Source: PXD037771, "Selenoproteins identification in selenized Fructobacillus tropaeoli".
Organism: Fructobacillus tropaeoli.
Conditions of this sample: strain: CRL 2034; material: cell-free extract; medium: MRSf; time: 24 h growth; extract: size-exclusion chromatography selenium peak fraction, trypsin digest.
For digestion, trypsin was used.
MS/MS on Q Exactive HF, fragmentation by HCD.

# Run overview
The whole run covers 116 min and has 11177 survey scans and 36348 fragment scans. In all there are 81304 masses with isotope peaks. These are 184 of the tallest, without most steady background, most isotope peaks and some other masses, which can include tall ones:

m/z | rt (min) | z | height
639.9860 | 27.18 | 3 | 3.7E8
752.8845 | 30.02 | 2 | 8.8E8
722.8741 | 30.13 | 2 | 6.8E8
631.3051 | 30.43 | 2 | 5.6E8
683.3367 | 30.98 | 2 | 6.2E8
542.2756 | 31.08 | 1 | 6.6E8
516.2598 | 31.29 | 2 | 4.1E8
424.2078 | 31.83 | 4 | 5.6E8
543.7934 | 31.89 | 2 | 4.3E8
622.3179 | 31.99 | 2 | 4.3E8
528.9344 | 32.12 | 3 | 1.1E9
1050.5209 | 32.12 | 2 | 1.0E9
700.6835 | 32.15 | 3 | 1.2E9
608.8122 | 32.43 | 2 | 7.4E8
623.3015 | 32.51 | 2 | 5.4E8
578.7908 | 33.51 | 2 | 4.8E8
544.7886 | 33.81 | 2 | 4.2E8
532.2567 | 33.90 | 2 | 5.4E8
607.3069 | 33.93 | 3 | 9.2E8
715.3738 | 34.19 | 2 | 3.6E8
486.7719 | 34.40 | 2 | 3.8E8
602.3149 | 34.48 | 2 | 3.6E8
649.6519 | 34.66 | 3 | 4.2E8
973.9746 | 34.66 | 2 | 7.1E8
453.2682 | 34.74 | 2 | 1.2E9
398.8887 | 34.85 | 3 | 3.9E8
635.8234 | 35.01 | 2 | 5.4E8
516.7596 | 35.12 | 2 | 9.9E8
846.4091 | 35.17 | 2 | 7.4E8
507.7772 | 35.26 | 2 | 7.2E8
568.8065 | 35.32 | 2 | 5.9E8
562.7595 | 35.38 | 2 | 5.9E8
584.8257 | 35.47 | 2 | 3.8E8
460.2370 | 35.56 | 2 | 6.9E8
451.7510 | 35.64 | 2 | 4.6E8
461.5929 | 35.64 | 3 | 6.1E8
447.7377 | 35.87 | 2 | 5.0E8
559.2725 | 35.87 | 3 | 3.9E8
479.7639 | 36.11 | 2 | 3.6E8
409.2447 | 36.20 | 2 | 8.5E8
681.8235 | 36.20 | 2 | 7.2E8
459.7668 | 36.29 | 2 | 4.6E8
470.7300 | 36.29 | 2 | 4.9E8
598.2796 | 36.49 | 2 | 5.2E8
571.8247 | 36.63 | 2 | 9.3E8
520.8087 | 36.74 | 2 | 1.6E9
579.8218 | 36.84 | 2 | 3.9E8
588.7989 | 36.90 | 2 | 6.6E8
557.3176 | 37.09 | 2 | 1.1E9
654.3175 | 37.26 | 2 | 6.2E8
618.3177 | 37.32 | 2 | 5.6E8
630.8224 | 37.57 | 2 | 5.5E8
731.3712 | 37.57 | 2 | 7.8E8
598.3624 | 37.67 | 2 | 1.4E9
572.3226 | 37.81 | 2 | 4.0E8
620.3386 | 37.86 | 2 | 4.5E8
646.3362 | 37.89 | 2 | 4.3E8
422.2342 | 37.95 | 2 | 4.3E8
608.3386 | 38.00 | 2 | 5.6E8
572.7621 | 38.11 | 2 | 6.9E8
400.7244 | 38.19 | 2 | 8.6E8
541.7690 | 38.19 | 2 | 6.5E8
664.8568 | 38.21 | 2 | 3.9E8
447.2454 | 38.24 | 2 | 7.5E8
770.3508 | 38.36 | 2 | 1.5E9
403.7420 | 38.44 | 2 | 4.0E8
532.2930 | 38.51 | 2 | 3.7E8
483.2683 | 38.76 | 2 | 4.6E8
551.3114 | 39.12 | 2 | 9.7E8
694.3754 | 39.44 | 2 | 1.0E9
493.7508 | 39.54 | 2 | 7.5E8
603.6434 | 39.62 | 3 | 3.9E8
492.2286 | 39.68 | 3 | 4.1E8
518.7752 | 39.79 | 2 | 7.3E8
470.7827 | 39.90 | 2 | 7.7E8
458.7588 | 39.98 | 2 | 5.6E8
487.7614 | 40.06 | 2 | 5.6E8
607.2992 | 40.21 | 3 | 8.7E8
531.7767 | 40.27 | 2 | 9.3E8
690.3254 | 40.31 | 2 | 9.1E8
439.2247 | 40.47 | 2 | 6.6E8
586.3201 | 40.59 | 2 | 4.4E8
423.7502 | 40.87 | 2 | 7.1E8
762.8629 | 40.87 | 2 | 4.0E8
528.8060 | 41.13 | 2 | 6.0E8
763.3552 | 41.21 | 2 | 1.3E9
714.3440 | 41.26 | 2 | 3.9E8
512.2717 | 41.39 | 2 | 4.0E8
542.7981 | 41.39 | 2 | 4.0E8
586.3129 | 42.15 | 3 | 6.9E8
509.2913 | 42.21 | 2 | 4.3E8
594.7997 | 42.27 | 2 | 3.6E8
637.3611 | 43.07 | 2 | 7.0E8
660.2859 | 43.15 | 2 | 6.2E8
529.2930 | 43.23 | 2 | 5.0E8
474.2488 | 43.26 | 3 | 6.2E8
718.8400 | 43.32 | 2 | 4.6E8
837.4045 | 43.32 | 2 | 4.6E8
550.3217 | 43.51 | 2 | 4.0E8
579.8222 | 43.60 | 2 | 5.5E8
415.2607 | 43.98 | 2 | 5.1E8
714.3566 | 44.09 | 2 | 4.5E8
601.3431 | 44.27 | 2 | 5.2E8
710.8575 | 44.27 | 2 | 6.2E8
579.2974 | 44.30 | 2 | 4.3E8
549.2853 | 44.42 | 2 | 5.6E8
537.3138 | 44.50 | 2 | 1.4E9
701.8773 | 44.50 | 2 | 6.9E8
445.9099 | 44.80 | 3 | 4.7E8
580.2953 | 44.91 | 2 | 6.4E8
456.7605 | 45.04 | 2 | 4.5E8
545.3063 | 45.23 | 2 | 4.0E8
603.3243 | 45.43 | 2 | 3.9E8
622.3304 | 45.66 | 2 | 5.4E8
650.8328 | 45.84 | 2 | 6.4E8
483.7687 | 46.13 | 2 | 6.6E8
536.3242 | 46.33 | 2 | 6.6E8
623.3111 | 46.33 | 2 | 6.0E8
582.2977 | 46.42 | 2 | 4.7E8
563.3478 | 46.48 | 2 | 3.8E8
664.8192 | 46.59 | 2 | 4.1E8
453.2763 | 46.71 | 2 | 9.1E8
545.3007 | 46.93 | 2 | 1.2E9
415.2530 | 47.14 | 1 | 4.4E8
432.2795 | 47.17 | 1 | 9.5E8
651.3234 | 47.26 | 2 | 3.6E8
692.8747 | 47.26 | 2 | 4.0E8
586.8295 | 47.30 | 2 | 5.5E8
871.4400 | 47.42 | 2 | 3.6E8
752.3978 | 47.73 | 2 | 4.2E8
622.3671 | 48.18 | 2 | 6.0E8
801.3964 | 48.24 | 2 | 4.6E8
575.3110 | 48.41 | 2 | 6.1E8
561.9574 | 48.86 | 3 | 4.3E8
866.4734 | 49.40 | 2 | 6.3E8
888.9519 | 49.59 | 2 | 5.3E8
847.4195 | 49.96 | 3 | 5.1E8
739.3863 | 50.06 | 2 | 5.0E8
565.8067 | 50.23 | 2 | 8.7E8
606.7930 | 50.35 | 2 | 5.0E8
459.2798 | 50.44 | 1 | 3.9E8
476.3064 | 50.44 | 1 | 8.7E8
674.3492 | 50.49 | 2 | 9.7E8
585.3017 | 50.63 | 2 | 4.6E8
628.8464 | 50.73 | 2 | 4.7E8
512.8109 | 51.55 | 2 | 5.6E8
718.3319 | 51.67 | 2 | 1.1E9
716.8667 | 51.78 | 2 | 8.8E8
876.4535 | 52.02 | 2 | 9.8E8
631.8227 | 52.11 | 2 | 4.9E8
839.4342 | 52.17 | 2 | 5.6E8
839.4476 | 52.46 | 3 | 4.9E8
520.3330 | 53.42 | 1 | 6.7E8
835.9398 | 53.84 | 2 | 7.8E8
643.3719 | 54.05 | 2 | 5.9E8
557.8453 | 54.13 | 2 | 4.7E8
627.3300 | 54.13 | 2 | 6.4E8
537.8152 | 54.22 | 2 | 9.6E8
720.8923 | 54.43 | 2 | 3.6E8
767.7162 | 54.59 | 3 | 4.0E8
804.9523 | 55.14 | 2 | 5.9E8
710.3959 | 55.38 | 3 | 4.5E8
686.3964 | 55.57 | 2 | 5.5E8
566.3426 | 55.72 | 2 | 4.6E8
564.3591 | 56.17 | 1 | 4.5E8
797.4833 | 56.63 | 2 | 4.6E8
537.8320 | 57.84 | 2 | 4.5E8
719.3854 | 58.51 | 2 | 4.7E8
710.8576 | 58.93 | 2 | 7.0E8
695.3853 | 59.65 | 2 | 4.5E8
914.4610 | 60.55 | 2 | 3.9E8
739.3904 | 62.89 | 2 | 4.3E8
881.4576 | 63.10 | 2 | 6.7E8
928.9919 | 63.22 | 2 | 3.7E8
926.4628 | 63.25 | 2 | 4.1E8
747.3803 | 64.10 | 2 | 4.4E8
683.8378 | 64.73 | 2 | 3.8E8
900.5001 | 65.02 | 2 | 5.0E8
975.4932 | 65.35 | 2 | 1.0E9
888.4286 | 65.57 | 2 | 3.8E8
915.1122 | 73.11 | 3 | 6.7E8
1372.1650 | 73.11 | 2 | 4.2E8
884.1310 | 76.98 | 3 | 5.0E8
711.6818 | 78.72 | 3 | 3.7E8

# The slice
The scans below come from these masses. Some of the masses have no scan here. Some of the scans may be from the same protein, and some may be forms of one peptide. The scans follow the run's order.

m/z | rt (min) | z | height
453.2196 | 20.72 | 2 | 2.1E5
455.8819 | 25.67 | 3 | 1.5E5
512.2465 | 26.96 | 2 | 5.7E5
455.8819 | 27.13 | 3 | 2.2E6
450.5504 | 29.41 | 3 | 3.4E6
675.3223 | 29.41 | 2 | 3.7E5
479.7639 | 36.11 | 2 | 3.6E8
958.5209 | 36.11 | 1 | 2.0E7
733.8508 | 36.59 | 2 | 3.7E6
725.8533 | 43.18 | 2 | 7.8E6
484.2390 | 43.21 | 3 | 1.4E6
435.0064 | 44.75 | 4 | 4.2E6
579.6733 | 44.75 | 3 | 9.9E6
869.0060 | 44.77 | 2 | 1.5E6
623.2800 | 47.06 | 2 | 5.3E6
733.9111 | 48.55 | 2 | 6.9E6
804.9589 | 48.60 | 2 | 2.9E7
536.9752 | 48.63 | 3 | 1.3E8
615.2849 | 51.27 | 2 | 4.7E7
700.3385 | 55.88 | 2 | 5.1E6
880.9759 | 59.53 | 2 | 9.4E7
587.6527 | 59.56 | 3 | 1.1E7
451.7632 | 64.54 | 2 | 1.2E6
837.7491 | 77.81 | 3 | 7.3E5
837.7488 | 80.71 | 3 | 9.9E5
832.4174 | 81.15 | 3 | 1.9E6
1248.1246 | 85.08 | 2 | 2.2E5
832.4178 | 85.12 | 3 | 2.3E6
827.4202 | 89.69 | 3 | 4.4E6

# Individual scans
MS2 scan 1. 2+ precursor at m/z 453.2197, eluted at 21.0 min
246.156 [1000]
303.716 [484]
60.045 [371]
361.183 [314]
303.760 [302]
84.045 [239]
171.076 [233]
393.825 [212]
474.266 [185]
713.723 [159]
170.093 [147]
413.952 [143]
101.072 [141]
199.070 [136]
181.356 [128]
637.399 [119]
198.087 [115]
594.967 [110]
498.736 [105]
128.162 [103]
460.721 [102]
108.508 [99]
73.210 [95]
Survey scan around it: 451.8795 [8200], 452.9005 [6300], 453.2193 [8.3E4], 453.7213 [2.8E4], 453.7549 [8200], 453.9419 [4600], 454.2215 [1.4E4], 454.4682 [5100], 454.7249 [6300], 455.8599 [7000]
Match: QSDTLDAR, fairly high, 90%
Protein: Large ribosomal subunit assembly factor BipA (bipA, A0A3F3H0F6)
Ions assigned: 60.045: Imm-S; 84.045: Imm-Q-NH3; 101.072: a1; 198.087: b2-H2O; 199.070: b2-NH3; 246.156: y2; 361.183: y3; 474.266: y4

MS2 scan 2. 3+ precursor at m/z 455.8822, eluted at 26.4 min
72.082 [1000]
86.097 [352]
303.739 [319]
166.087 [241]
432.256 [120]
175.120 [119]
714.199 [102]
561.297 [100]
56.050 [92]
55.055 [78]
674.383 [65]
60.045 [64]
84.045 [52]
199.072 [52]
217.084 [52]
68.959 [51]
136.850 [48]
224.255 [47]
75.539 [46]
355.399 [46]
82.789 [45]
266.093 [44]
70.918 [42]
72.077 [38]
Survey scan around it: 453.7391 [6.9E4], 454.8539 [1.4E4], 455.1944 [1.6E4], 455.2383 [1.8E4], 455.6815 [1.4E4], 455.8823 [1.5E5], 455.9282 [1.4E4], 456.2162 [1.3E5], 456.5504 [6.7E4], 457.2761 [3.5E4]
Match: VM(+15.99)DTNDIEKER, fairly high, 90%
Protein: Large ribosomal subunit assembly factor BipA (bipA, A0A3F3H0F6)
Ions assigned: 72.082: Imm-V; 84.045: Imm-E-H2O; 86.097: Imm-L/I; 175.120: y1; 199.072: internal-DT-H2O; 217.084: internal-DT; 432.256: y3; 561.297: y4; 674.383: y5

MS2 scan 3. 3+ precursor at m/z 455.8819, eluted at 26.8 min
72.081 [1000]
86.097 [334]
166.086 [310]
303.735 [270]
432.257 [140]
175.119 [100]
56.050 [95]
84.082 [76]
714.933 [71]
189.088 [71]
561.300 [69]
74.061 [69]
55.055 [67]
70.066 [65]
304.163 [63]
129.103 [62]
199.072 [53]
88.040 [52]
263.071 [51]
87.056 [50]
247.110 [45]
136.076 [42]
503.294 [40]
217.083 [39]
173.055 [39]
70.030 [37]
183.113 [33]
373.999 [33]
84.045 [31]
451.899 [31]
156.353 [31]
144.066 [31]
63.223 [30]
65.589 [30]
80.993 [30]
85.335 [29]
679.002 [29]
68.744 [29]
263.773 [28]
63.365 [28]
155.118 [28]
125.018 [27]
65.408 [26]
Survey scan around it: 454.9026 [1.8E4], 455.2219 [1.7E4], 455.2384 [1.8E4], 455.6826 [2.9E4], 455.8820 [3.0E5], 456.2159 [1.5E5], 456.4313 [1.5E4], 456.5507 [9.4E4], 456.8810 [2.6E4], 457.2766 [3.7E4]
The same precursor as scan 2 and at about the same time. Shared peaks include that scan's y1, y3 and y4.
Match: VM(+15.99)DTNDIEKER, high, 98%
Protein: Large ribosomal subunit assembly factor BipA (bipA, A0A3F3H0F6)
Ions assigned: 72.081: Imm-V; 74.061: Imm-T; 84.045: Imm-E-H2O; 84.082: Imm-K-NH3; 86.097: Imm-L/I; 87.056: Imm-N; 88.040: Imm-D; 175.119: y1; 183.113: b2-CH4SO; 189.088: internal-DT-CO; 199.072: internal-DT-H2O; 217.083: internal-DT; 247.110: b2; 263.071: internal-M(+15.99)D; 304.163: y2; 432.257: y3; 561.300: y4

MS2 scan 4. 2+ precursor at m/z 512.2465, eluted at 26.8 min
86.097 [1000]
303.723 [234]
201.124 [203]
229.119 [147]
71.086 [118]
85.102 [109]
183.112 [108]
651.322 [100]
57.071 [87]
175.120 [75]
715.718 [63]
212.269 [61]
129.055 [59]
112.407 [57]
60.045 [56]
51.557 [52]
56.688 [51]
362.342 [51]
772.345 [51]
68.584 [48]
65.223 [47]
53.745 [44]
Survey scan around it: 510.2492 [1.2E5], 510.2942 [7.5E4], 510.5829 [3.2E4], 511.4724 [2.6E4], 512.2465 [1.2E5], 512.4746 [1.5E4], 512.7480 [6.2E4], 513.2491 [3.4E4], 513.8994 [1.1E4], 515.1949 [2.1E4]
Match: LDGSSQNFR, low, 60%; alternatively none of these, low, 40%
Protein: Large ribosomal subunit assembly factor BipA (bipA, A0A3F3H0F6), if the peptide is right
Ions assigned: 60.045: Imm-S; 86.097: Imm-L/I; 175.120: y1; 201.124: a2; 229.119: b2; 651.322: y5

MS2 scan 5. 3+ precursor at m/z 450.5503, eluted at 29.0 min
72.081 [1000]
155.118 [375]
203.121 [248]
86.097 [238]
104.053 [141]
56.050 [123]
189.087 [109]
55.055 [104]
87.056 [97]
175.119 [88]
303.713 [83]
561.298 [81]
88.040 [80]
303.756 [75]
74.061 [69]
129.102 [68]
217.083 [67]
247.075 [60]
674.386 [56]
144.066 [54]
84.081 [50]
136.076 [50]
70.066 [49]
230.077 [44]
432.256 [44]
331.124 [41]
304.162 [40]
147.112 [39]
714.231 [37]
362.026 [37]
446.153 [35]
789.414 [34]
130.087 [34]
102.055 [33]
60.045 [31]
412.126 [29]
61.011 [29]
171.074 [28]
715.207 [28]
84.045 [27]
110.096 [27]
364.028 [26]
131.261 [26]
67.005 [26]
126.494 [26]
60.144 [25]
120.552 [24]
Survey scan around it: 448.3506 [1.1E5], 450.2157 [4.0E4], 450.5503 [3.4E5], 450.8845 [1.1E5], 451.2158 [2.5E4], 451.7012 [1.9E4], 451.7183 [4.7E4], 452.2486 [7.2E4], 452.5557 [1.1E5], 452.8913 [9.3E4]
Compared with scan 3, this peptide measures about 15.99 Da lighter. The peaks in common include that scan's y1, y2, y3 and y4.
Match: VMDTNDIEKER, high, 99%
Protein: Large ribosomal subunit assembly factor BipA (bipA, A0A3F3H0F6)
Ions assigned: 72.081: Imm-V; 74.061: Imm-T; 84.045: Imm-E-H2O; 84.081: Imm-K-NH3; 86.097: Imm-L/I; 87.056: Imm-N; 88.040: Imm-D; 102.055: Imm-E; 104.053: Imm-M; 175.119: y1; 189.087: internal-DT-CO; 203.121: a2; 217.083: internal-DT; 230.077: internal-ND; 247.075: internal-MD; 304.162: y2; 331.124: internal-DTN; 432.256: y3; 446.153: internal-DTND; 561.298: y4; 674.386: y5; 789.414: y6

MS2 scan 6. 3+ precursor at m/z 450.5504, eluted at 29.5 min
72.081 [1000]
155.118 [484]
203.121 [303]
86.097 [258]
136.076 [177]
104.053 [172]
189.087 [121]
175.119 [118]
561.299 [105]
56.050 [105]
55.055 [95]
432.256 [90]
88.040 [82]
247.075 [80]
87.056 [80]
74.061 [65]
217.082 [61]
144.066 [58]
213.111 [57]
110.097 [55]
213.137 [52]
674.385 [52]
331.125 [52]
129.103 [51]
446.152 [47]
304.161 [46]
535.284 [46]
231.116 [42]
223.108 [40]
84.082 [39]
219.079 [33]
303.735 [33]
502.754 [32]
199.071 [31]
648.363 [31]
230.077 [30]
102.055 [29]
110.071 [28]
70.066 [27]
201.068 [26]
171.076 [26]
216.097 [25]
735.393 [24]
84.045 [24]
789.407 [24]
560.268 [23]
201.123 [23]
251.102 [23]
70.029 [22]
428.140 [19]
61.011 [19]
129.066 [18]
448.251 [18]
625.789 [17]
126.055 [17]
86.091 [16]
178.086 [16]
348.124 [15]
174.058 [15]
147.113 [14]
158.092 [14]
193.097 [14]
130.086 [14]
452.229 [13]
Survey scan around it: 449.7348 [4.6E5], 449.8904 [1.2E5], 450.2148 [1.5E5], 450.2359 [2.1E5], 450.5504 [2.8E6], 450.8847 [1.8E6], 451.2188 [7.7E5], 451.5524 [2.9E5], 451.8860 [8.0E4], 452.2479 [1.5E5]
The same precursor as scan 5 and at about the same time. Recurring here: scan 5's y1, y2, y3, y4, y5 and y6.
Match: VMDTNDIEKER, high, 99%
Protein: Large ribosomal subunit assembly factor BipA (bipA, A0A3F3H0F6)
Ions assigned: 72.081: Imm-V; 74.061: Imm-T; 84.045: Imm-E-H2O; 84.082: Imm-K-NH3; 86.097: Imm-L/I; 87.056: Imm-N; 88.040: Imm-D; 102.055: Imm-E; 104.053: Imm-M; 158.092: y1-NH3; 175.119: y1; 189.087: internal-DT-CO; 199.071: internal-DT-H2O; 203.121: a2; 216.097: internal-TN; 217.082: internal-DT; 219.079: internal-MD-CO; 230.077: internal-ND; 231.116: b2; 247.075: internal-MD; 304.161: y2; 331.125: internal-DTN; 348.124: internal-MDT; 432.256: y3; 446.152: internal-DTND; 452.229: y7^2; 502.754: y8^2; 560.268: y9^2; 561.299: y4; 625.789: y10^2; 674.385: y5; 789.407: y6

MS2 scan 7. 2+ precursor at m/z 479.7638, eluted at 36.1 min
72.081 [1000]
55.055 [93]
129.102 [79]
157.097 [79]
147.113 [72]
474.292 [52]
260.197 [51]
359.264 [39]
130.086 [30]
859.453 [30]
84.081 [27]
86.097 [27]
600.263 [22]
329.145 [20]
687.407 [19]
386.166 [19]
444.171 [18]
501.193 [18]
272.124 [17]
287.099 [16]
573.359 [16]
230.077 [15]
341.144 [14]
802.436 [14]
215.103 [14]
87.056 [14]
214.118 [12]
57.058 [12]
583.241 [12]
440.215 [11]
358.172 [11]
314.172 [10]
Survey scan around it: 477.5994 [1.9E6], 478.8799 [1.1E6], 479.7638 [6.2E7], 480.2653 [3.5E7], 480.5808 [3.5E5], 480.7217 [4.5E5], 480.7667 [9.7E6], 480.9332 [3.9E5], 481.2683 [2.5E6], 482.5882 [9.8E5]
Match: VGDNVDVLK, high, 99%
Protein: Large ribosomal subunit assembly factor BipA (bipA, A0A3F3H0F6)
Ions assigned: 72.081: Imm-V; 84.081: Imm-K-NH3; 86.097: Imm-L/I; 87.056: Imm-N; 129.102: a2; 130.086: y1-NH3; 147.113: y1; 157.097: b2; 214.118: internal-NV; 215.103: internal-VD; 230.077: internal-DN; 260.197: y2; 272.124: b3; 287.099: internal-GDN; 314.172: internal-VDV; 329.145: internal-DNV; 358.172: a4; 359.264: y3; 386.166: b4; 444.171: internal-DNVD; 474.292: y4; 573.359: y5; 583.241: b6-NH3; 600.263: b6; 687.407: y6; 802.436: y7; 859.453: y8

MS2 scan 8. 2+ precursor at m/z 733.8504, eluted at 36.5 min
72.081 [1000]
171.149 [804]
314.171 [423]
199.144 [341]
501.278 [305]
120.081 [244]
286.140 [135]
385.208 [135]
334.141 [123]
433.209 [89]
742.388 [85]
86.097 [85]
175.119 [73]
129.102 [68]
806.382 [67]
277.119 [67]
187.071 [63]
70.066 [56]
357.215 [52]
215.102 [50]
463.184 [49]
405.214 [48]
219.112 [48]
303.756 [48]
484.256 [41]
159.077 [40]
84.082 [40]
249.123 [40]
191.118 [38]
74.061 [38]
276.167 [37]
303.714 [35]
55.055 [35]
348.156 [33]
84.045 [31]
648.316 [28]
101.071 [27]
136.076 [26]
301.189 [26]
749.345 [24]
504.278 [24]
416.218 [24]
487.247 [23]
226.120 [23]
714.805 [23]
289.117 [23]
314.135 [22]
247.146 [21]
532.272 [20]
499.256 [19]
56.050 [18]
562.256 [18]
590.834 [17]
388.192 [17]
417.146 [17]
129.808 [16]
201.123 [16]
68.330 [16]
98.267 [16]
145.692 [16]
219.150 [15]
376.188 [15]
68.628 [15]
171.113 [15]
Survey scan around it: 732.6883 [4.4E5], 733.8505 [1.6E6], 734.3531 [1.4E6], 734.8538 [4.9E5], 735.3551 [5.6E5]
Match: VVDAFEGTM(+15.99)PQTR, high, 99%
Protein: Large ribosomal subunit assembly factor BipA (bipA, A0A3F3H0F6)
Ions assigned: 70.066: Imm-P; 72.081: Imm-V; 74.061: Imm-T; 84.045: Imm-E-H2O; 101.071: Imm-Q; 120.081: Imm-F; 159.077: internal-GT; 171.149: a2; 175.119: y1; 187.071: internal-DA; 191.118: internal-AF-CO; 199.144: b2; 215.102: internal-VD; 219.112: internal-AF; 226.120: internal-PQ; 249.123: internal-FE-CO; 276.167: y2; 277.119: internal-FE; 286.140: internal-VDA; 314.171: b3; 334.141: internal-DAF; 348.156: internal-AFE; 357.215: a4; 385.208: b4; 433.209: internal-VDAF; 463.184: internal-DAFE; 484.256: y4-NH3; 501.278: y4; 532.272: b5; 648.316: y5; 742.388: y7-CH4SO; 806.382: y7

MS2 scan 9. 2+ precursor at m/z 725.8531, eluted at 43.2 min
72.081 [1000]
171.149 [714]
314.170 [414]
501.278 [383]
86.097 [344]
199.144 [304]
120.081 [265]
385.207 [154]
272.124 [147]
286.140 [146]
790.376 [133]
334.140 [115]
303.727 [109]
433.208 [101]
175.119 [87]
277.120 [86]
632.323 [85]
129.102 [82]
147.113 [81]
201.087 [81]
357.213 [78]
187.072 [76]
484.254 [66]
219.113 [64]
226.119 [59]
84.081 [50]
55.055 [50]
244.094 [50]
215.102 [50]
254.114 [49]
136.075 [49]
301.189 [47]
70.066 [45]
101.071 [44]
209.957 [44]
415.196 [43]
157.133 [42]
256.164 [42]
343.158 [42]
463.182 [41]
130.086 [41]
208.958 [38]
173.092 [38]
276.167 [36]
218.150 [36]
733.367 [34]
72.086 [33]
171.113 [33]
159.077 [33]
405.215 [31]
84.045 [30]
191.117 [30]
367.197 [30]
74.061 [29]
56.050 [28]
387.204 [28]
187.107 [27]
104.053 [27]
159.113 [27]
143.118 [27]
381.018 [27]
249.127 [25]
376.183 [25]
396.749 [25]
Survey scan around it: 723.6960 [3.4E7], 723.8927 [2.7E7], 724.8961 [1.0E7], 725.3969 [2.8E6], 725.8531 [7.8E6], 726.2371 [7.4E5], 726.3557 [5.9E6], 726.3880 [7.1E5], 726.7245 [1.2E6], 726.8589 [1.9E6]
Against scan 8, this peptide measures about 15.99 Da lighter. Shared peaks include that scan's b2, b3, b4, y1, y2 and y4. Shifted by that mass: that scan's y5 to 632.323, y7 to 790.376.
Match: VVDAFEGTMPQTR, high, 99%
Protein: Large ribosomal subunit assembly factor BipA (bipA, A0A3F3H0F6)
Ions assigned: 70.066: Imm-P; 72.081: Imm-V; 74.061: Imm-T; 84.045: Imm-E-H2O; 101.071: Imm-Q; 104.053: Imm-M; 120.081: Imm-F; 159.077: internal-GT; 171.149: a2; 175.119: y1; 187.072: internal-DA; 187.107: internal-VD-CO; 191.117: internal-AF-CO; 199.144: b2; 215.102: internal-VD; 219.113: internal-AF; 226.119: internal-PQ; 276.167: y2; 277.120: internal-FE; 286.140: internal-VDA; 314.170: b3; 334.140: internal-DAF; 357.213: a4; 367.197: b4-H2O; 385.207: b4; 387.204: y3-NH3; 433.208: internal-VDAF; 463.182: internal-DAFE; 484.254: y4-NH3; 501.278: y4; 632.323: y5; 733.367: y6; 790.376: y7

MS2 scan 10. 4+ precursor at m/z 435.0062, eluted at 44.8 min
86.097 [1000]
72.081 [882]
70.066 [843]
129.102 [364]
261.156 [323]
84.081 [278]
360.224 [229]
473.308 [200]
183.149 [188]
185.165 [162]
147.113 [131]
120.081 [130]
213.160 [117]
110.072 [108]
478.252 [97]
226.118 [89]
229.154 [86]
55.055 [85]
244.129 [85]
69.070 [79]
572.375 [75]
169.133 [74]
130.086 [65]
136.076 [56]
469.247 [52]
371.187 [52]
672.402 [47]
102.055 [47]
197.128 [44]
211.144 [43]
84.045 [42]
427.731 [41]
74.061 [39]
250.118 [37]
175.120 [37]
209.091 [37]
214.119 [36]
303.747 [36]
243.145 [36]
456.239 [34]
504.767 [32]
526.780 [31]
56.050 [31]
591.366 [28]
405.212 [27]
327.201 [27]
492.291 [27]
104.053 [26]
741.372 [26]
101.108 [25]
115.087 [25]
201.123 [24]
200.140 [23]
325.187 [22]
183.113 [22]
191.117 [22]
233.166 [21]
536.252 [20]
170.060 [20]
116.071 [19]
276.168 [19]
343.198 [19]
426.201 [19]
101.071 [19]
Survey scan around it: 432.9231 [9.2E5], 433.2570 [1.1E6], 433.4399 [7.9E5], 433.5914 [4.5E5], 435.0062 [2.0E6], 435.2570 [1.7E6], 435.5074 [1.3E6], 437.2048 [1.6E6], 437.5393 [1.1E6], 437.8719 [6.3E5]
Match: KAFEQHLTPIVIVNK, high, 99%
Protein: Large ribosomal subunit assembly factor BipA (bipA, A0A3F3H0F6)
Ions assigned: 70.066: Imm-P; 72.081: Imm-V; 74.061: y1^2; 84.045: Imm-E-H2O; 84.081: Imm-K-NH3; 86.097: Imm-L/I; 101.071: Imm-Q; 101.108: a1; 102.055: Imm-E; 110.072: Imm-H; 120.081: Imm-F; 129.102: y1-H2O; 130.086: y1-NH3; 147.113: y1; 183.113: b2-NH3; 183.149: internal-PI-CO; 185.165: internal-IV-CO; 200.140: b2; 211.144: internal-PI; 213.160: internal-IV; 214.119: internal-VN; 243.145: y2-H2O; 244.129: y2-NH3; 261.156: y2; 327.201: internal-IVN; 343.198: y3-NH3; 360.224: y3; 371.187: b6^2; 427.731: b7^2; 469.247: b8-H2O^2; 473.308: y4; 478.252: b8^2; 526.780: b9^2; 572.375: y5; 741.372: b6

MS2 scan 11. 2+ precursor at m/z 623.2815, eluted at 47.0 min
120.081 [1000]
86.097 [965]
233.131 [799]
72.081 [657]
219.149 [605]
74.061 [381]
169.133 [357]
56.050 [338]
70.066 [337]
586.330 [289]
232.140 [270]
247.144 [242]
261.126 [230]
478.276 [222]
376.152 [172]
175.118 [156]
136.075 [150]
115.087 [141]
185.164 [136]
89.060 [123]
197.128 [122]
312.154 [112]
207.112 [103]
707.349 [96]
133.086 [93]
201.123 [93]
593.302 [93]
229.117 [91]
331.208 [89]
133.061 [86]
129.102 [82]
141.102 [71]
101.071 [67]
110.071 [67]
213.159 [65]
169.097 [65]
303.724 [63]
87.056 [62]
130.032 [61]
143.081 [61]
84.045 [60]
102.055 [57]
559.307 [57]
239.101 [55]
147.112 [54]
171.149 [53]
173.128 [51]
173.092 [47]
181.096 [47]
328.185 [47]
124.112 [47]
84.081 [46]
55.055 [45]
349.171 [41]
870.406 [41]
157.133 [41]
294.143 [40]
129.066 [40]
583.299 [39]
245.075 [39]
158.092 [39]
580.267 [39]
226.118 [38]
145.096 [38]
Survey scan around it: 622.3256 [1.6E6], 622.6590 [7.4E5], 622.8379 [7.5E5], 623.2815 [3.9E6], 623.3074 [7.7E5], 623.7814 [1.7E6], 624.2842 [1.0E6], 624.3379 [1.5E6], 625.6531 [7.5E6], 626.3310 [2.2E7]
Match: M(+15.99)LDYNDFVGR, high, 99%
Protein: Large ribosomal subunit assembly factor BipA (bipA, A0A3F3H0F6)
Ions assigned: 72.081: Imm-V; 86.097: Imm-L/I; 87.056: Imm-N; 120.081: Imm-F; 136.075: Imm-Y; 158.092: y1-NH3; 175.118: y1; 197.128: b2-CH4SO; 201.123: internal-LD-CO; 219.149: internal-FV-CO; 229.117: internal-LD; 232.140: y2; 233.131: a2; 247.144: internal-FV; 261.126: b2; 312.154: b3-CH4SO; 331.208: y3; 376.152: b3; 478.276: y4; 593.302: y5; 707.349: y6; 870.406: y7

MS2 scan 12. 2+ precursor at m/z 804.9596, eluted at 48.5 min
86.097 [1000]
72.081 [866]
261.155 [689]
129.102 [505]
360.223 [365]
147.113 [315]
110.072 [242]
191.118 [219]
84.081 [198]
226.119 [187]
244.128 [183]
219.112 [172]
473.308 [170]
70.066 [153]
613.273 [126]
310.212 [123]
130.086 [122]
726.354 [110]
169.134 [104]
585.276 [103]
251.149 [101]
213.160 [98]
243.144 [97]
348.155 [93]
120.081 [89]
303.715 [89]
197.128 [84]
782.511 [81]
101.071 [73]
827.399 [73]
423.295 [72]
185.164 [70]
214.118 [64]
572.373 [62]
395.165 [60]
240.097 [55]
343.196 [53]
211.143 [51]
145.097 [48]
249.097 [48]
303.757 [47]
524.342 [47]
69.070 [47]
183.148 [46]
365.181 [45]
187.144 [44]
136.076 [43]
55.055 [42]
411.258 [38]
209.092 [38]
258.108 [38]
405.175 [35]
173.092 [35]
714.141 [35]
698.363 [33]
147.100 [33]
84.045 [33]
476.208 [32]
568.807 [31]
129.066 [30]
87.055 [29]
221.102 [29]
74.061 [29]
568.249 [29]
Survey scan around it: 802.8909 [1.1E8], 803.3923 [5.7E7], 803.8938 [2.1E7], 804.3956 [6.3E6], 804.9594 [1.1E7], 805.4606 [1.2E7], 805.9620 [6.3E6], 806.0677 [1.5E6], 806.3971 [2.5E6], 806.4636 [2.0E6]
Compared with scan 10, this peptide measures about 128.09 Da lighter. Shared peaks include scan 10's y1, y2, y3, y4 and y5. Shifted by that mass: that scan's b6 to 613.273 (b5 here).
Match: AFEQHLTPIVIVNK, high, 99%
Protein: Large ribosomal subunit assembly factor BipA (bipA, A0A3F3H0F6)
Ions assigned: 70.066: Imm-P; 72.081: Imm-V; 74.061: Imm-T; 84.045: Imm-E-H2O; 84.081: Imm-K-NH3; 86.097: Imm-L/I; 87.055: Imm-N; 101.071: Imm-Q; 110.072: Imm-H; 120.081: Imm-F; 129.102: y1-H2O; 130.086: y1-NH3; 147.113: y1; 183.148: internal-PI-CO; 185.164: internal-IV-CO; 191.118: a2; 211.143: internal-PI; 213.160: internal-IV; 214.118: internal-VN; 219.112: b2; 240.097: internal-EQ-H2O; 243.144: y2-H2O; 244.128: y2-NH3; 251.149: internal-HL; 258.108: internal-EQ; 261.155: y2; 310.212: internal-PIV; 343.196: y3-NH3; 348.155: b3; 360.223: y3; 395.165: internal-EQH; 405.175: internal-FEQ; 411.258: internal-TPIV; 423.295: internal-PIVI; 473.308: y4; 476.208: b4; 568.807: b10^2; 572.373: y5; 585.276: a5; 613.273: b5; 698.363: a6; 726.354: b6; 782.511: y7; 827.399: b7

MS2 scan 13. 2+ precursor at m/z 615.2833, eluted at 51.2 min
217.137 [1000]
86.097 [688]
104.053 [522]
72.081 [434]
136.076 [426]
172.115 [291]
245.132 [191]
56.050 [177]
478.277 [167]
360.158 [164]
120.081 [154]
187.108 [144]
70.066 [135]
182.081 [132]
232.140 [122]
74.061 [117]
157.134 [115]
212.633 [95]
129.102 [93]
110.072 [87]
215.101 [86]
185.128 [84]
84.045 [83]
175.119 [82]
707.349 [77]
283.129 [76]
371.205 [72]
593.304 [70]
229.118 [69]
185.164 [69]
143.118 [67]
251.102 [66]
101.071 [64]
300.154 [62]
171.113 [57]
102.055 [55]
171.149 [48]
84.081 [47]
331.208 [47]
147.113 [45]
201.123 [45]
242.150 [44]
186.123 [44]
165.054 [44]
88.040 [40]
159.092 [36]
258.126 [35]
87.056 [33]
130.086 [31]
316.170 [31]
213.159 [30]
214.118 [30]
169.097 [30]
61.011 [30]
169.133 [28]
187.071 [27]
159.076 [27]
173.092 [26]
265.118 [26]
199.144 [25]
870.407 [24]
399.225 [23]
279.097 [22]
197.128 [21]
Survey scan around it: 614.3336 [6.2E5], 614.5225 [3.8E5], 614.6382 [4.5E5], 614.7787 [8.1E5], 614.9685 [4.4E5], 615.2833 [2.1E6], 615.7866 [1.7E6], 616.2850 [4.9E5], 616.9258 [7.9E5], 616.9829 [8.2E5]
Compared with scan 11, the neutral mass is about 16.00 Da lighter. Recurring here: scan 11's y1, y2, y3, y4, y5, y6 and y7. Moved by the same mass: scan 11's b2 to 245.132, b3 to 360.158.
Match: MLDYNDFVGR, high, 99%
Protein: Large ribosomal subunit assembly factor BipA (bipA, A0A3F3H0F6)
Ions assigned: 72.081: Imm-V; 86.097: Imm-L/I; 87.056: Imm-N; 88.040: Imm-D; 104.053: Imm-M; 120.081: Imm-F; 136.076: Imm-Y; 175.119: y1; 201.123: internal-LD-CO; 217.137: a2; 229.118: internal-LD; 232.140: y2; 245.132: b2; 251.102: internal-DY-CO; 279.097: internal-DY; 331.208: y3; 360.158: b3; 478.277: y4; 593.304: y5; 707.349: y6; 870.407: y7

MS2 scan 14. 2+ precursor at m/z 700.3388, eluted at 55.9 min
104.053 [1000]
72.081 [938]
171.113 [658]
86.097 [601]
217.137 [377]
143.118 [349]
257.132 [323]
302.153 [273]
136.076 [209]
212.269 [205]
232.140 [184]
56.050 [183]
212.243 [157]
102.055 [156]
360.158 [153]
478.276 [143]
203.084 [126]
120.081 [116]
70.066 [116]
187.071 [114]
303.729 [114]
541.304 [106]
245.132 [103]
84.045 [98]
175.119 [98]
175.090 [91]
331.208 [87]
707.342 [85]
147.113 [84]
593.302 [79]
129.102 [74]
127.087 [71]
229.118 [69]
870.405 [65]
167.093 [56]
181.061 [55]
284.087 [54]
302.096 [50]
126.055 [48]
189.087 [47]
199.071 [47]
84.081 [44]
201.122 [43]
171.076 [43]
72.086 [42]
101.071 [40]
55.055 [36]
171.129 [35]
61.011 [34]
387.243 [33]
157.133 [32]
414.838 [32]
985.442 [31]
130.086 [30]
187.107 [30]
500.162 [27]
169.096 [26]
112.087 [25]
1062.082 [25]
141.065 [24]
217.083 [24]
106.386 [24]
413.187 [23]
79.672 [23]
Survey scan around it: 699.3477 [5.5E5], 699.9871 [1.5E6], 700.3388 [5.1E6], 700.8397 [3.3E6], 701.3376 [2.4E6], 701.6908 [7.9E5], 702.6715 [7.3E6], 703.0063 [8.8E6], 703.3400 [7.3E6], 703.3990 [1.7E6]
Relative to scan 13, the neutral mass is about 170.11 Da heavier. Recurring here: scan 13's y1, y2, y3, y4, y5, y6 and y7.
Match: VAMLDYNDFVGR, high, 99%
Protein: Large ribosomal subunit assembly factor BipA (bipA, A0A3F3H0F6)
Ions assigned: 72.081: Imm-V; 86.097: Imm-L/I; 104.053: Imm-M; 112.087: Imm-R-NH3; 120.081: Imm-F; 136.076: Imm-Y; 143.118: a2; 171.113: b2; 175.090: internal-AM-CO; 175.119: y1; 201.122: internal-LD-CO; 203.084: internal-AM; 217.137: internal-ML-CO; 229.118: internal-LD; 232.140: y2; 245.132: internal-ML; 302.153: b3; 331.208: y3; 360.158: internal-MLD; 478.276: y4; 593.302: y5; 707.342: y6; 870.405: y7; 985.442: y8

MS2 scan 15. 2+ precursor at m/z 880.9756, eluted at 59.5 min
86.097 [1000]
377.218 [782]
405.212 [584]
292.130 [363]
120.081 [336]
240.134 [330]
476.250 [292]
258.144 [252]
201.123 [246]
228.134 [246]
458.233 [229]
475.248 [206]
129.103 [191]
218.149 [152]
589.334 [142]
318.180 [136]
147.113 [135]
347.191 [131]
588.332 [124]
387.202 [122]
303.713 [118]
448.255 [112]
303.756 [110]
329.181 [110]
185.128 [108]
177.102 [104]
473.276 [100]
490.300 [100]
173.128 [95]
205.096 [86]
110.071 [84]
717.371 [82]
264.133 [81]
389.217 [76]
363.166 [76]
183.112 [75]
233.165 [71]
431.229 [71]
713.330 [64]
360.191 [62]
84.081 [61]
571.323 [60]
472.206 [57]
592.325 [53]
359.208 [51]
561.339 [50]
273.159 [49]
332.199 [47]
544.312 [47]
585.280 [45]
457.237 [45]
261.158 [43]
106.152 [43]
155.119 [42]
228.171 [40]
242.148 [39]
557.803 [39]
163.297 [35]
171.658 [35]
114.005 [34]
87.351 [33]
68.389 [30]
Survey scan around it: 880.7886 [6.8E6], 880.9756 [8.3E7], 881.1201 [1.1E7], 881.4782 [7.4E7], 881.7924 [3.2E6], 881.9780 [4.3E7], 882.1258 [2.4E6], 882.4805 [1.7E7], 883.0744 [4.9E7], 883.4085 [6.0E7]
Match: LSGFIALDQVEIQEAK, high, 99%
Protein: Large ribosomal subunit assembly factor BipA (bipA, A0A3F3H0F6)
Ions assigned: 84.081: Imm-K-NH3; 86.097: Imm-L/I; 120.081: Imm-F; 129.103: y1-H2O; 147.113: y1; 173.128: a2; 177.102: internal-GF-CO; 183.112: b2-H2O; 185.128: internal-IA; 201.123: b2; 205.096: internal-GF; 218.149: y2; 228.134: internal-QV; 233.165: internal-FI-CO; 240.134: b3-H2O; 242.148: internal-IQ; 258.144: b3; 261.158: internal-FI; 292.130: internal-SGF; 318.180: internal-GFI; 329.181: y3-H2O; 332.199: internal-FIA; 347.191: y3; 377.218: a4; 387.202: b4-H2O; 389.217: internal-GFIA; 405.212: b4; 457.237: y4-H2O; 472.206: internal-DQVE; 475.248: y4; 561.339: a6; 571.323: b6-H2O; 588.332: y5; 589.334: b6; 717.371: y6

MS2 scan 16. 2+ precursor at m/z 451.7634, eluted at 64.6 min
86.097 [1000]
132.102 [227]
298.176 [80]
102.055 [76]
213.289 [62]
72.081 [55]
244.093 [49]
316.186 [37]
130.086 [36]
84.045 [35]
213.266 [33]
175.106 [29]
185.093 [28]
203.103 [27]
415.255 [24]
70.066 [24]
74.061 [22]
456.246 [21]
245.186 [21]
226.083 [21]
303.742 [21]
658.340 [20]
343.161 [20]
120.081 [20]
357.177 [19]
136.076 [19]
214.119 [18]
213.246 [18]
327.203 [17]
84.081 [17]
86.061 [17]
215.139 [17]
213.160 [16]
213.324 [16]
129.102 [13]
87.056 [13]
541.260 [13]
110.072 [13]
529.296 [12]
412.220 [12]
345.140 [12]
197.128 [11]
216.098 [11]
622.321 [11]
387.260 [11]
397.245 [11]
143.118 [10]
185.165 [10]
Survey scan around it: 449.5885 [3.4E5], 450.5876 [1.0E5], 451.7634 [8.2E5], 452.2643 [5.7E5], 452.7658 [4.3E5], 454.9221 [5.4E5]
Match: TTLVNELL, high, 99%
Protein: Large ribosomal subunit assembly factor BipA (bipA, A0A3F3H0F6)
Ions assigned: 72.081: Imm-V; 74.061: a1; 84.045: Imm-E-H2O; 86.097: Imm-L/I; 87.056: Imm-N; 102.055: Imm-E; 132.102: y1; 175.106: a2; 185.093: b2-H2O; 185.165: internal-LV-CO; 197.128: internal-TL-H2O; 203.103: b2; 213.160: internal-LV; 214.119: internal-VN; 215.139: internal-TL; 216.098: internal-NE-CO; 226.083: internal-NE-H2O; 244.093: internal-NE; 245.186: y2; 298.176: b3-H2O; 316.186: b3; 327.203: internal-LVN; 343.161: internal-VNE; 357.177: internal-NEL; 387.260: a4; 397.245: b4-H2O; 415.255: b4; 456.246: internal-LVNE; 529.296: b5; 658.340: b6

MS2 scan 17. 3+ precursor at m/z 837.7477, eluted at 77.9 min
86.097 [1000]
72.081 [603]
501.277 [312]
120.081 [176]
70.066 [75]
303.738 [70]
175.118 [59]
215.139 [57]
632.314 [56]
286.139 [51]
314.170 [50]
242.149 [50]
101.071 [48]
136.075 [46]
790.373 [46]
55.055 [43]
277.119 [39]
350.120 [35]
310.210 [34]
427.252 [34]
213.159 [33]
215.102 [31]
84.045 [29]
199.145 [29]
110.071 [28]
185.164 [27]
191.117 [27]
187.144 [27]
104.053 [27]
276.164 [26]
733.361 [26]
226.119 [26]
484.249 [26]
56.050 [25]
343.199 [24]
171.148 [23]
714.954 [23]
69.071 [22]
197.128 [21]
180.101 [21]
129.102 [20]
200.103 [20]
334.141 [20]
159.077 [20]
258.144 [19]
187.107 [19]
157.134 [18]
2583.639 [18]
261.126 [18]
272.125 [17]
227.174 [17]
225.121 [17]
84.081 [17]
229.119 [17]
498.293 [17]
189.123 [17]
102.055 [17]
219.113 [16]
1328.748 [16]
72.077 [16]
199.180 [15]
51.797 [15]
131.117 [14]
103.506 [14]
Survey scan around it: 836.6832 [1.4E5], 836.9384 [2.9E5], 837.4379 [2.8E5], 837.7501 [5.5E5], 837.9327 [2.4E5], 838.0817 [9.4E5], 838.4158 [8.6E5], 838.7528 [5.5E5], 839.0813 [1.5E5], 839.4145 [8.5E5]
Against scan 8, this peptide measures about 1044.54 Da heavier. Recurring here: that scan's y1, y2 and y4.
Match: IM(+15.99)GM(+15.99)VDGVLLVVDAFEGTMPQTR, fairly high, 90%
Protein: Large ribosomal subunit assembly factor BipA (bipA, A0A3F3H0F6)
Ions assigned: 70.066: Imm-P; 72.081: Imm-V; 84.045: Imm-E-H2O; 86.097: Imm-L/I; 101.071: Imm-Q; 102.055: Imm-E; 104.053: Imm-M; 120.081: Imm-F; 159.077: internal-GT; 171.148: internal-VV-CO; 175.118: y1; 185.164: internal-VL-CO; 187.107: internal-VD-CO; 191.117: internal-AF-CO; 197.128: b2-CH4SO; 199.145: internal-VV; 199.180: internal-LL-CO; 213.159: internal-VL; 215.102: internal-VD; 219.113: internal-AF; 226.119: internal-PQ; 227.174: internal-LL; 261.126: b2; 276.164: y2; 277.119: internal-FE; 286.139: internal-VDA; 314.170: internal-VVD; 427.252: internal-LVVD; 484.249: y4-NH3; 501.277: y4; 632.314: y5; 733.361: y6; 790.373: y7

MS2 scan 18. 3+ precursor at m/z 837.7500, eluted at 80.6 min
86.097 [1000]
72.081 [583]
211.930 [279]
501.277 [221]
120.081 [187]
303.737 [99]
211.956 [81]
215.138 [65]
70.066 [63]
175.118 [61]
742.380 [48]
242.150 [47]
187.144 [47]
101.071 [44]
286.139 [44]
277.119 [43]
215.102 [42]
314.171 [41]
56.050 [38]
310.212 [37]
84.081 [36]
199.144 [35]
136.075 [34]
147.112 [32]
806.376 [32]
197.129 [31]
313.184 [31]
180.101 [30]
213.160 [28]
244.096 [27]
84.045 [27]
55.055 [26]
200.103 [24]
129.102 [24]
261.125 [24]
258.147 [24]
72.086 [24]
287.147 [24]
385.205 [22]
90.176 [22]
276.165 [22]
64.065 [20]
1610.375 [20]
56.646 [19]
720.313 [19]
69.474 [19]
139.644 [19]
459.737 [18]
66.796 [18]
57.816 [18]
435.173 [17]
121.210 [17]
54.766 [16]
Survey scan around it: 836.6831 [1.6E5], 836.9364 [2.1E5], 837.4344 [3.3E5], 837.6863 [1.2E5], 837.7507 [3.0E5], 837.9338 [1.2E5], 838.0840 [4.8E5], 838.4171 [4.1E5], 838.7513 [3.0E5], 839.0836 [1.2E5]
Same precursor as scan 17, but 3 min later. A modification may sit on another residue here, which would move the fragments between the two sites. The peaks in common include scan 17's b2, y1, y2 and y4.
Match: IM(+15.99)GMVDGVLLVVDAFEGTM(+15.99)PQTR, fairly high, 85%; alternatively none of these, very low, 15%
Protein: Large ribosomal subunit assembly factor BipA (bipA, A0A3F3H0F6)
Ions assigned: 70.066: Imm-P; 72.081: Imm-V; 84.045: Imm-E-H2O; 86.097: Imm-L/I; 101.071: Imm-Q; 120.081: Imm-F; 175.118: y1; 197.129: b2-CH4SO; 199.144: internal-VV; 213.160: internal-VL; 215.102: internal-VD; 261.125: b2; 276.165: y2; 277.119: internal-FE; 286.139: internal-VDA; 314.171: internal-VVD; 385.205: internal-DGVL; 435.173: internal-M(+15.99)GMV; 501.277: y4; 742.380: y7-CH4SO; 806.376: y7

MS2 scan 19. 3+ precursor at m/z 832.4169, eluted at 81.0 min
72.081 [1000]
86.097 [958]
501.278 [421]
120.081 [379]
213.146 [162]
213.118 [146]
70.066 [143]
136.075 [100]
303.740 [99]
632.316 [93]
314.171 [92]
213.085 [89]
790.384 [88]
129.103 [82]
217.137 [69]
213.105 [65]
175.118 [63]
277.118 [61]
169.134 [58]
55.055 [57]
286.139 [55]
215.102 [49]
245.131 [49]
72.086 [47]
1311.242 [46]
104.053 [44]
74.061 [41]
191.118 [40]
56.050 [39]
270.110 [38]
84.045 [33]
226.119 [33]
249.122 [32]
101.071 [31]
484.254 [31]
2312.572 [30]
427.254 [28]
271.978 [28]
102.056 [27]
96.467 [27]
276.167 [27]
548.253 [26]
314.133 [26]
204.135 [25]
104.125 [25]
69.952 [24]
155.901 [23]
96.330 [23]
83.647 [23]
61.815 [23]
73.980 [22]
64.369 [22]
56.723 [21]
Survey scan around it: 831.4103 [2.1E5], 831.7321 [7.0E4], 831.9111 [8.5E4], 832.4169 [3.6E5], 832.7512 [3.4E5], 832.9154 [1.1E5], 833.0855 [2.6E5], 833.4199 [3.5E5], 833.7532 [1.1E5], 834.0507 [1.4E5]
Against scan 17, this peptide measures about 15.99 Da lighter. The peaks in common include that scan's y1, y2, y4, y5 and y7. Shifted by that mass: that scan's b2 to 245.131.
Match: IMGM(+15.99)VDGVLLVVDAFEGTMPQTR, fairly high, 85%; alternatively none of these, very low, 15%
Protein: Large ribosomal subunit assembly factor BipA (bipA, A0A3F3H0F6)
Ions assigned: 70.066: Imm-P; 72.081: Imm-V; 74.061: Imm-T; 84.045: Imm-E-H2O; 86.097: Imm-L/I; 101.071: Imm-Q; 102.056: Imm-E; 104.053: Imm-M; 120.081: Imm-F; 175.118: y1; 215.102: internal-VD; 217.137: a2; 226.119: internal-PQ; 245.131: b2; 249.122: internal-FE-CO; 276.167: y2; 277.118: internal-FE; 286.139: internal-VDA; 314.171: internal-VVD; 427.254: internal-LVVD; 484.254: y4-NH3; 501.278: y4; 548.253: b5; 632.316: y5; 790.384: y7

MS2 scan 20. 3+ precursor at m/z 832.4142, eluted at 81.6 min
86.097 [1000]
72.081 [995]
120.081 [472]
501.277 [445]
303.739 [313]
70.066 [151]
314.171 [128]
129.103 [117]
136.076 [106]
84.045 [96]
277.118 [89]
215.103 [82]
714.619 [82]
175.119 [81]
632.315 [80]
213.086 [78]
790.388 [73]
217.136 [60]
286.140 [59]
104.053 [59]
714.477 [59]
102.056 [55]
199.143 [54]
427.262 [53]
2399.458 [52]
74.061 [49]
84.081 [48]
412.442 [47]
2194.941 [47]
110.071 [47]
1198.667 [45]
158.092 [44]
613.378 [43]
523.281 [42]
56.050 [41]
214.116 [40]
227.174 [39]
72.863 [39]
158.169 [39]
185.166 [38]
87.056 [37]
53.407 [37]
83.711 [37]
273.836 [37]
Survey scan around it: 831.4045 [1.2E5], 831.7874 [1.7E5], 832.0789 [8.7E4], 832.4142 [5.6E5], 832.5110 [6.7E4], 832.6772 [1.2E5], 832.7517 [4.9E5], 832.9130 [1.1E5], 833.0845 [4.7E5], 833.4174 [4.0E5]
Match: IMGM(+15.99)VDGVLLVVDAFEGTMPQTR, very low, 35%; alternatively IM(+15.99)GMVDGVLLVVDAFEGTMPQTR, very low, 25%; alternatively none of these, low, 40%
Protein: Large ribosomal subunit assembly factor BipA (bipA, A0A3F3H0F6), if the peptide is right
Ions assigned (best match): 70.066: Imm-P; 72.081: Imm-V; 74.061: Imm-T; 84.045: Imm-E-H2O; 86.097: Imm-L/I; 102.056: Imm-E; 104.053: Imm-M; 120.081: Imm-F; 158.092: y1-NH3; 175.119: y1; 199.143: internal-VV; 215.103: internal-VD; 217.136: a2; 227.174: internal-LL; 277.118: internal-FE; 286.140: internal-VDA; 314.171: internal-VVD; 501.277: y4; 632.315: y5; 790.388: y7

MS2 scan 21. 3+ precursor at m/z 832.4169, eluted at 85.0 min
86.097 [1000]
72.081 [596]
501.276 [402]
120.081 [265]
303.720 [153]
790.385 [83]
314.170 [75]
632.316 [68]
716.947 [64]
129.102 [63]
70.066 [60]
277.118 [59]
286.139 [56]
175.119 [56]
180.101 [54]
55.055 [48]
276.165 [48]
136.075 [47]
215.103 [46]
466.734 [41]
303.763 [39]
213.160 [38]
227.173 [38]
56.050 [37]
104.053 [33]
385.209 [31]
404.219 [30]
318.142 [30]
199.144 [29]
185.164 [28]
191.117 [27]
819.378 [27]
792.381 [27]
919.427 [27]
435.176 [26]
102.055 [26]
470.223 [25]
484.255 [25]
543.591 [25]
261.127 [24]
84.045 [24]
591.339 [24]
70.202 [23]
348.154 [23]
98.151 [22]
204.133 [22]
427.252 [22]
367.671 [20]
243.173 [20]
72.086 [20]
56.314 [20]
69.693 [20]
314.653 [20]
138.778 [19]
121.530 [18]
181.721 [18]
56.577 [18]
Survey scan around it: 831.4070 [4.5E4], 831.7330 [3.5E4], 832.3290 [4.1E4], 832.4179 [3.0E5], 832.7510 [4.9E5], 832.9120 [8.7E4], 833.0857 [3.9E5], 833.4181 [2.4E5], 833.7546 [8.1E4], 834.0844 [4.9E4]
The same precursor as scan 19, but 4 min later. A modification may sit on another residue here, which would move the fragments between the two sites. The peaks in common include scan 19's y1, y2, y4, y5 and y7.
Match: IM(+15.99)GMVDGVLLVVDAFEGTMPQTR, fairly high, 85%; alternatively IMGM(+15.99)VDGVLLVVDAFEGTMPQTR, very low, 5%
Protein: Large ribosomal subunit assembly factor BipA (bipA, A0A3F3H0F6)
Ions assigned (best match): 70.066: Imm-P; 72.081: Imm-V; 84.045: Imm-E-H2O; 86.097: Imm-L/I; 102.055: Imm-E; 104.053: Imm-M; 120.081: Imm-F; 175.119: y1; 185.164: internal-VL-CO; 199.144: internal-VV; 213.160: internal-VL; 215.103: internal-VD; 227.173: internal-LL; 261.127: b2; 276.165: y2; 277.118: internal-FE; 286.139: internal-VDA; 314.170: internal-VVD; 318.142: b3; 348.154: internal-AFE; 385.209: internal-DGVL; 404.219: y3; 427.252: internal-LVVD; 484.255: y4-NH3; 501.276: y4; 632.316: y5; 790.385: y7; 819.378: b8; 919.427: y8

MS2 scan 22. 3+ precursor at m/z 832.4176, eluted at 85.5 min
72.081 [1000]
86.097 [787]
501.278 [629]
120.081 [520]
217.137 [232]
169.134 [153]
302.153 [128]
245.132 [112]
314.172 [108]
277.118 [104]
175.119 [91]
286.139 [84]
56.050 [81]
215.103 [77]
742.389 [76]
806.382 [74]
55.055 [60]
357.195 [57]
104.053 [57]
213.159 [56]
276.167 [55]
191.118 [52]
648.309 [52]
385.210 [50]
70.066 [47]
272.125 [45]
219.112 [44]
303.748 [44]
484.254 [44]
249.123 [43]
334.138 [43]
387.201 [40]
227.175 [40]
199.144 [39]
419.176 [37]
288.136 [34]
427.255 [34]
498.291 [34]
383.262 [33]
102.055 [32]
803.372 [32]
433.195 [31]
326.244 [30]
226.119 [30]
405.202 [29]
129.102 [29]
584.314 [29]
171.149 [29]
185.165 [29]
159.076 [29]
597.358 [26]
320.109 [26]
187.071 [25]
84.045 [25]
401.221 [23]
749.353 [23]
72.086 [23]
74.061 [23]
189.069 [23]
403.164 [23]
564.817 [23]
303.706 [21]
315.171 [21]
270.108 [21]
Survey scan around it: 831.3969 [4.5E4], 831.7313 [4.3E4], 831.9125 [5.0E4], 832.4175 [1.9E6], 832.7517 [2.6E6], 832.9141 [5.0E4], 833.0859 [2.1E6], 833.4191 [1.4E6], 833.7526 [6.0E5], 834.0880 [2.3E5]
Same precursor as scan 19, but 4 min later. A modification may sit on another residue here, which would move the fragments between the two sites. The peaks in common include that scan's b2, y1, y2 and y4.
Match: IMGMVDGVLLVVDAFEGTM(+15.99)PQTR, fairly high, 90%
Protein: Large ribosomal subunit assembly factor BipA (bipA, A0A3F3H0F6)
Ions assigned: 70.066: Imm-P; 72.081: Imm-V; 74.061: Imm-T; 84.045: Imm-E-H2O; 86.097: Imm-L/I; 102.055: Imm-E; 104.053: Imm-M; 120.081: Imm-F; 159.076: internal-GT; 171.149: internal-VV-CO; 175.119: y1; 185.165: internal-VL-CO; 187.071: internal-DA; 189.069: internal-MG; 191.118: internal-AF-CO; 199.144: internal-VV; 213.159: internal-VL; 215.103: internal-VD; 217.137: a2; 219.112: internal-AF; 226.119: internal-PQ; 227.175: internal-LL; 245.132: b2; 249.123: internal-FE-CO; 272.125: internal-VDG; 276.167: y2; 277.118: internal-FE; 286.139: internal-VDA; 288.136: internal-GMV; 302.153: b3; 314.172: internal-VVD; 320.109: internal-MGM; 326.244: internal-VLL; 334.138: internal-DAF; 383.262: internal-GVLL; 385.210: internal-DGVL; 387.201: y3-NH3; 403.164: internal-GMVD; 405.202: a4; 419.176: internal-MGMV; 427.255: internal-LVVD; 433.195: b4; 484.254: y4-NH3; 501.278: y4; 584.314: y5-CH4SO; 648.309: y5; 749.353: y6; 803.372: b8; 806.382: y7

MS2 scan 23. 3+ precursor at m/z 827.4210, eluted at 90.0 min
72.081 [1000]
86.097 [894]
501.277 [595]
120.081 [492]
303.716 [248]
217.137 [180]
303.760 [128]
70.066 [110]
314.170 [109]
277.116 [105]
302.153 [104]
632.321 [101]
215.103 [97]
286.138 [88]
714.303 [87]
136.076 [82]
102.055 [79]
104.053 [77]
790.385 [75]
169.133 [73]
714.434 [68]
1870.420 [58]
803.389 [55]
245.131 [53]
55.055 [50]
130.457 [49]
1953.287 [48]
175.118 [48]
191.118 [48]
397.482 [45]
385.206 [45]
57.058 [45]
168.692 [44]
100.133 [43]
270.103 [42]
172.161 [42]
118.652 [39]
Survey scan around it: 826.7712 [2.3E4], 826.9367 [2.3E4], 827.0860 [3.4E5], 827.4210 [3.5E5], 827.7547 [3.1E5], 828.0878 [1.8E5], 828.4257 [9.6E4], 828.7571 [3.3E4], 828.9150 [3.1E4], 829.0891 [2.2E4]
Match: IMGMVDGVLLVVDAFEGTMPQTR as its M+1 isotope, fairly high, 90%
Protein: Large ribosomal subunit assembly factor BipA (bipA, A0A3F3H0F6)
Ions assigned: 70.066: Imm-P; 72.081: Imm-V; 86.097: Imm-L/I; 102.055: Imm-E; 104.053: Imm-M; 120.081: Imm-F; 175.118: y1; 215.103: internal-VD; 217.137: a2; 245.131: b2; 277.116: internal-FE; 286.138: internal-VDA; 302.153: b3; 314.170: internal-VVD; 385.206: internal-DGVL; 501.277: y4; 632.321: y5; 790.385: y7

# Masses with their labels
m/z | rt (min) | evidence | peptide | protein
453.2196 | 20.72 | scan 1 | QSDTLDAR | bipA
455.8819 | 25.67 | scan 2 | VM(+15.99)DTNDIEKER | bipA
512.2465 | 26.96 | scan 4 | LDGSSQNFR (uncertain) | bipA, if the peptide is right
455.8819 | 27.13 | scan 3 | VM(+15.99)DTNDIEKER | bipA
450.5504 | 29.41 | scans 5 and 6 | VMDTNDIEKER | bipA
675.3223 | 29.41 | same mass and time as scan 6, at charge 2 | VMDTNDIEKER | bipA
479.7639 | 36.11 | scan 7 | VGDNVDVLK | bipA
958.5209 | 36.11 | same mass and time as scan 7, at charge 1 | VGDNVDVLK | bipA
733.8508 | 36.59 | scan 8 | VVDAFEGTM(+15.99)PQTR | bipA
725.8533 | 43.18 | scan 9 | VVDAFEGTMPQTR | bipA
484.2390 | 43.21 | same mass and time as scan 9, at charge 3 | VVDAFEGTMPQTR | bipA
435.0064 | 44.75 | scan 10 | KAFEQHLTPIVIVNK | bipA
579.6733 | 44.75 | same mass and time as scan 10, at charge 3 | KAFEQHLTPIVIVNK | bipA
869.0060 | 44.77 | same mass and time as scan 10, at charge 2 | KAFEQHLTPIVIVNK | bipA
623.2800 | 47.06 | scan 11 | M(+15.99)LDYNDFVGR | bipA
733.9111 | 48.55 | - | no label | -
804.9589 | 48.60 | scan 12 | AFEQHLTPIVIVNK | bipA
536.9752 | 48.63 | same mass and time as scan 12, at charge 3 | AFEQHLTPIVIVNK | bipA
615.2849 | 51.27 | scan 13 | MLDYNDFVGR | bipA
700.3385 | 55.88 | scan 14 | VAMLDYNDFVGR | bipA
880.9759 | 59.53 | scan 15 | LSGFIALDQVEIQEAK | bipA
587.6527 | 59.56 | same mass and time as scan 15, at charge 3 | LSGFIALDQVEIQEAK | bipA
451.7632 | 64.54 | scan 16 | TTLVNELL | bipA
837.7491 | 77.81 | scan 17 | IM(+15.99)GM(+15.99)VDGVLLVVDAFEGTMPQTR | bipA
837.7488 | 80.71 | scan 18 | IM(+15.99)GMVDGVLLVVDAFEGTM(+15.99)PQTR | bipA
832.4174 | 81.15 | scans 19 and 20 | IMGM(+15.99)VDGVLLVVDAFEGTMPQTR | bipA
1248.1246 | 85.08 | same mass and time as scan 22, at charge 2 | IMGMVDGVLLVVDAFEGTM(+15.99)PQTR | bipA
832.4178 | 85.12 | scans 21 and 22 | IMGMVDGVLLVVDAFEGTM(+15.99)PQTR | bipA
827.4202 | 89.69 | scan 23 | IMGMVDGVLLVVDAFEGTMPQTR as its M+1 isotope | bipA

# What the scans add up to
- Scans 1, 2, 3, 5, 6, 7, 8, 9, 10, 11, 12, 13, 14, 15, 16, 17, 18, 19, 21, 22 and 23: 11 peptides of Large ribosomal subunit assembly factor BipA (bipA, A0A3F3H0F6). These scans cover residues 22-29, 31-38, 47-57, 93-115, 120-134, 216-227, 240-248 and 261-276 of its 612 residues. Scans 4 and 20 may belong here too.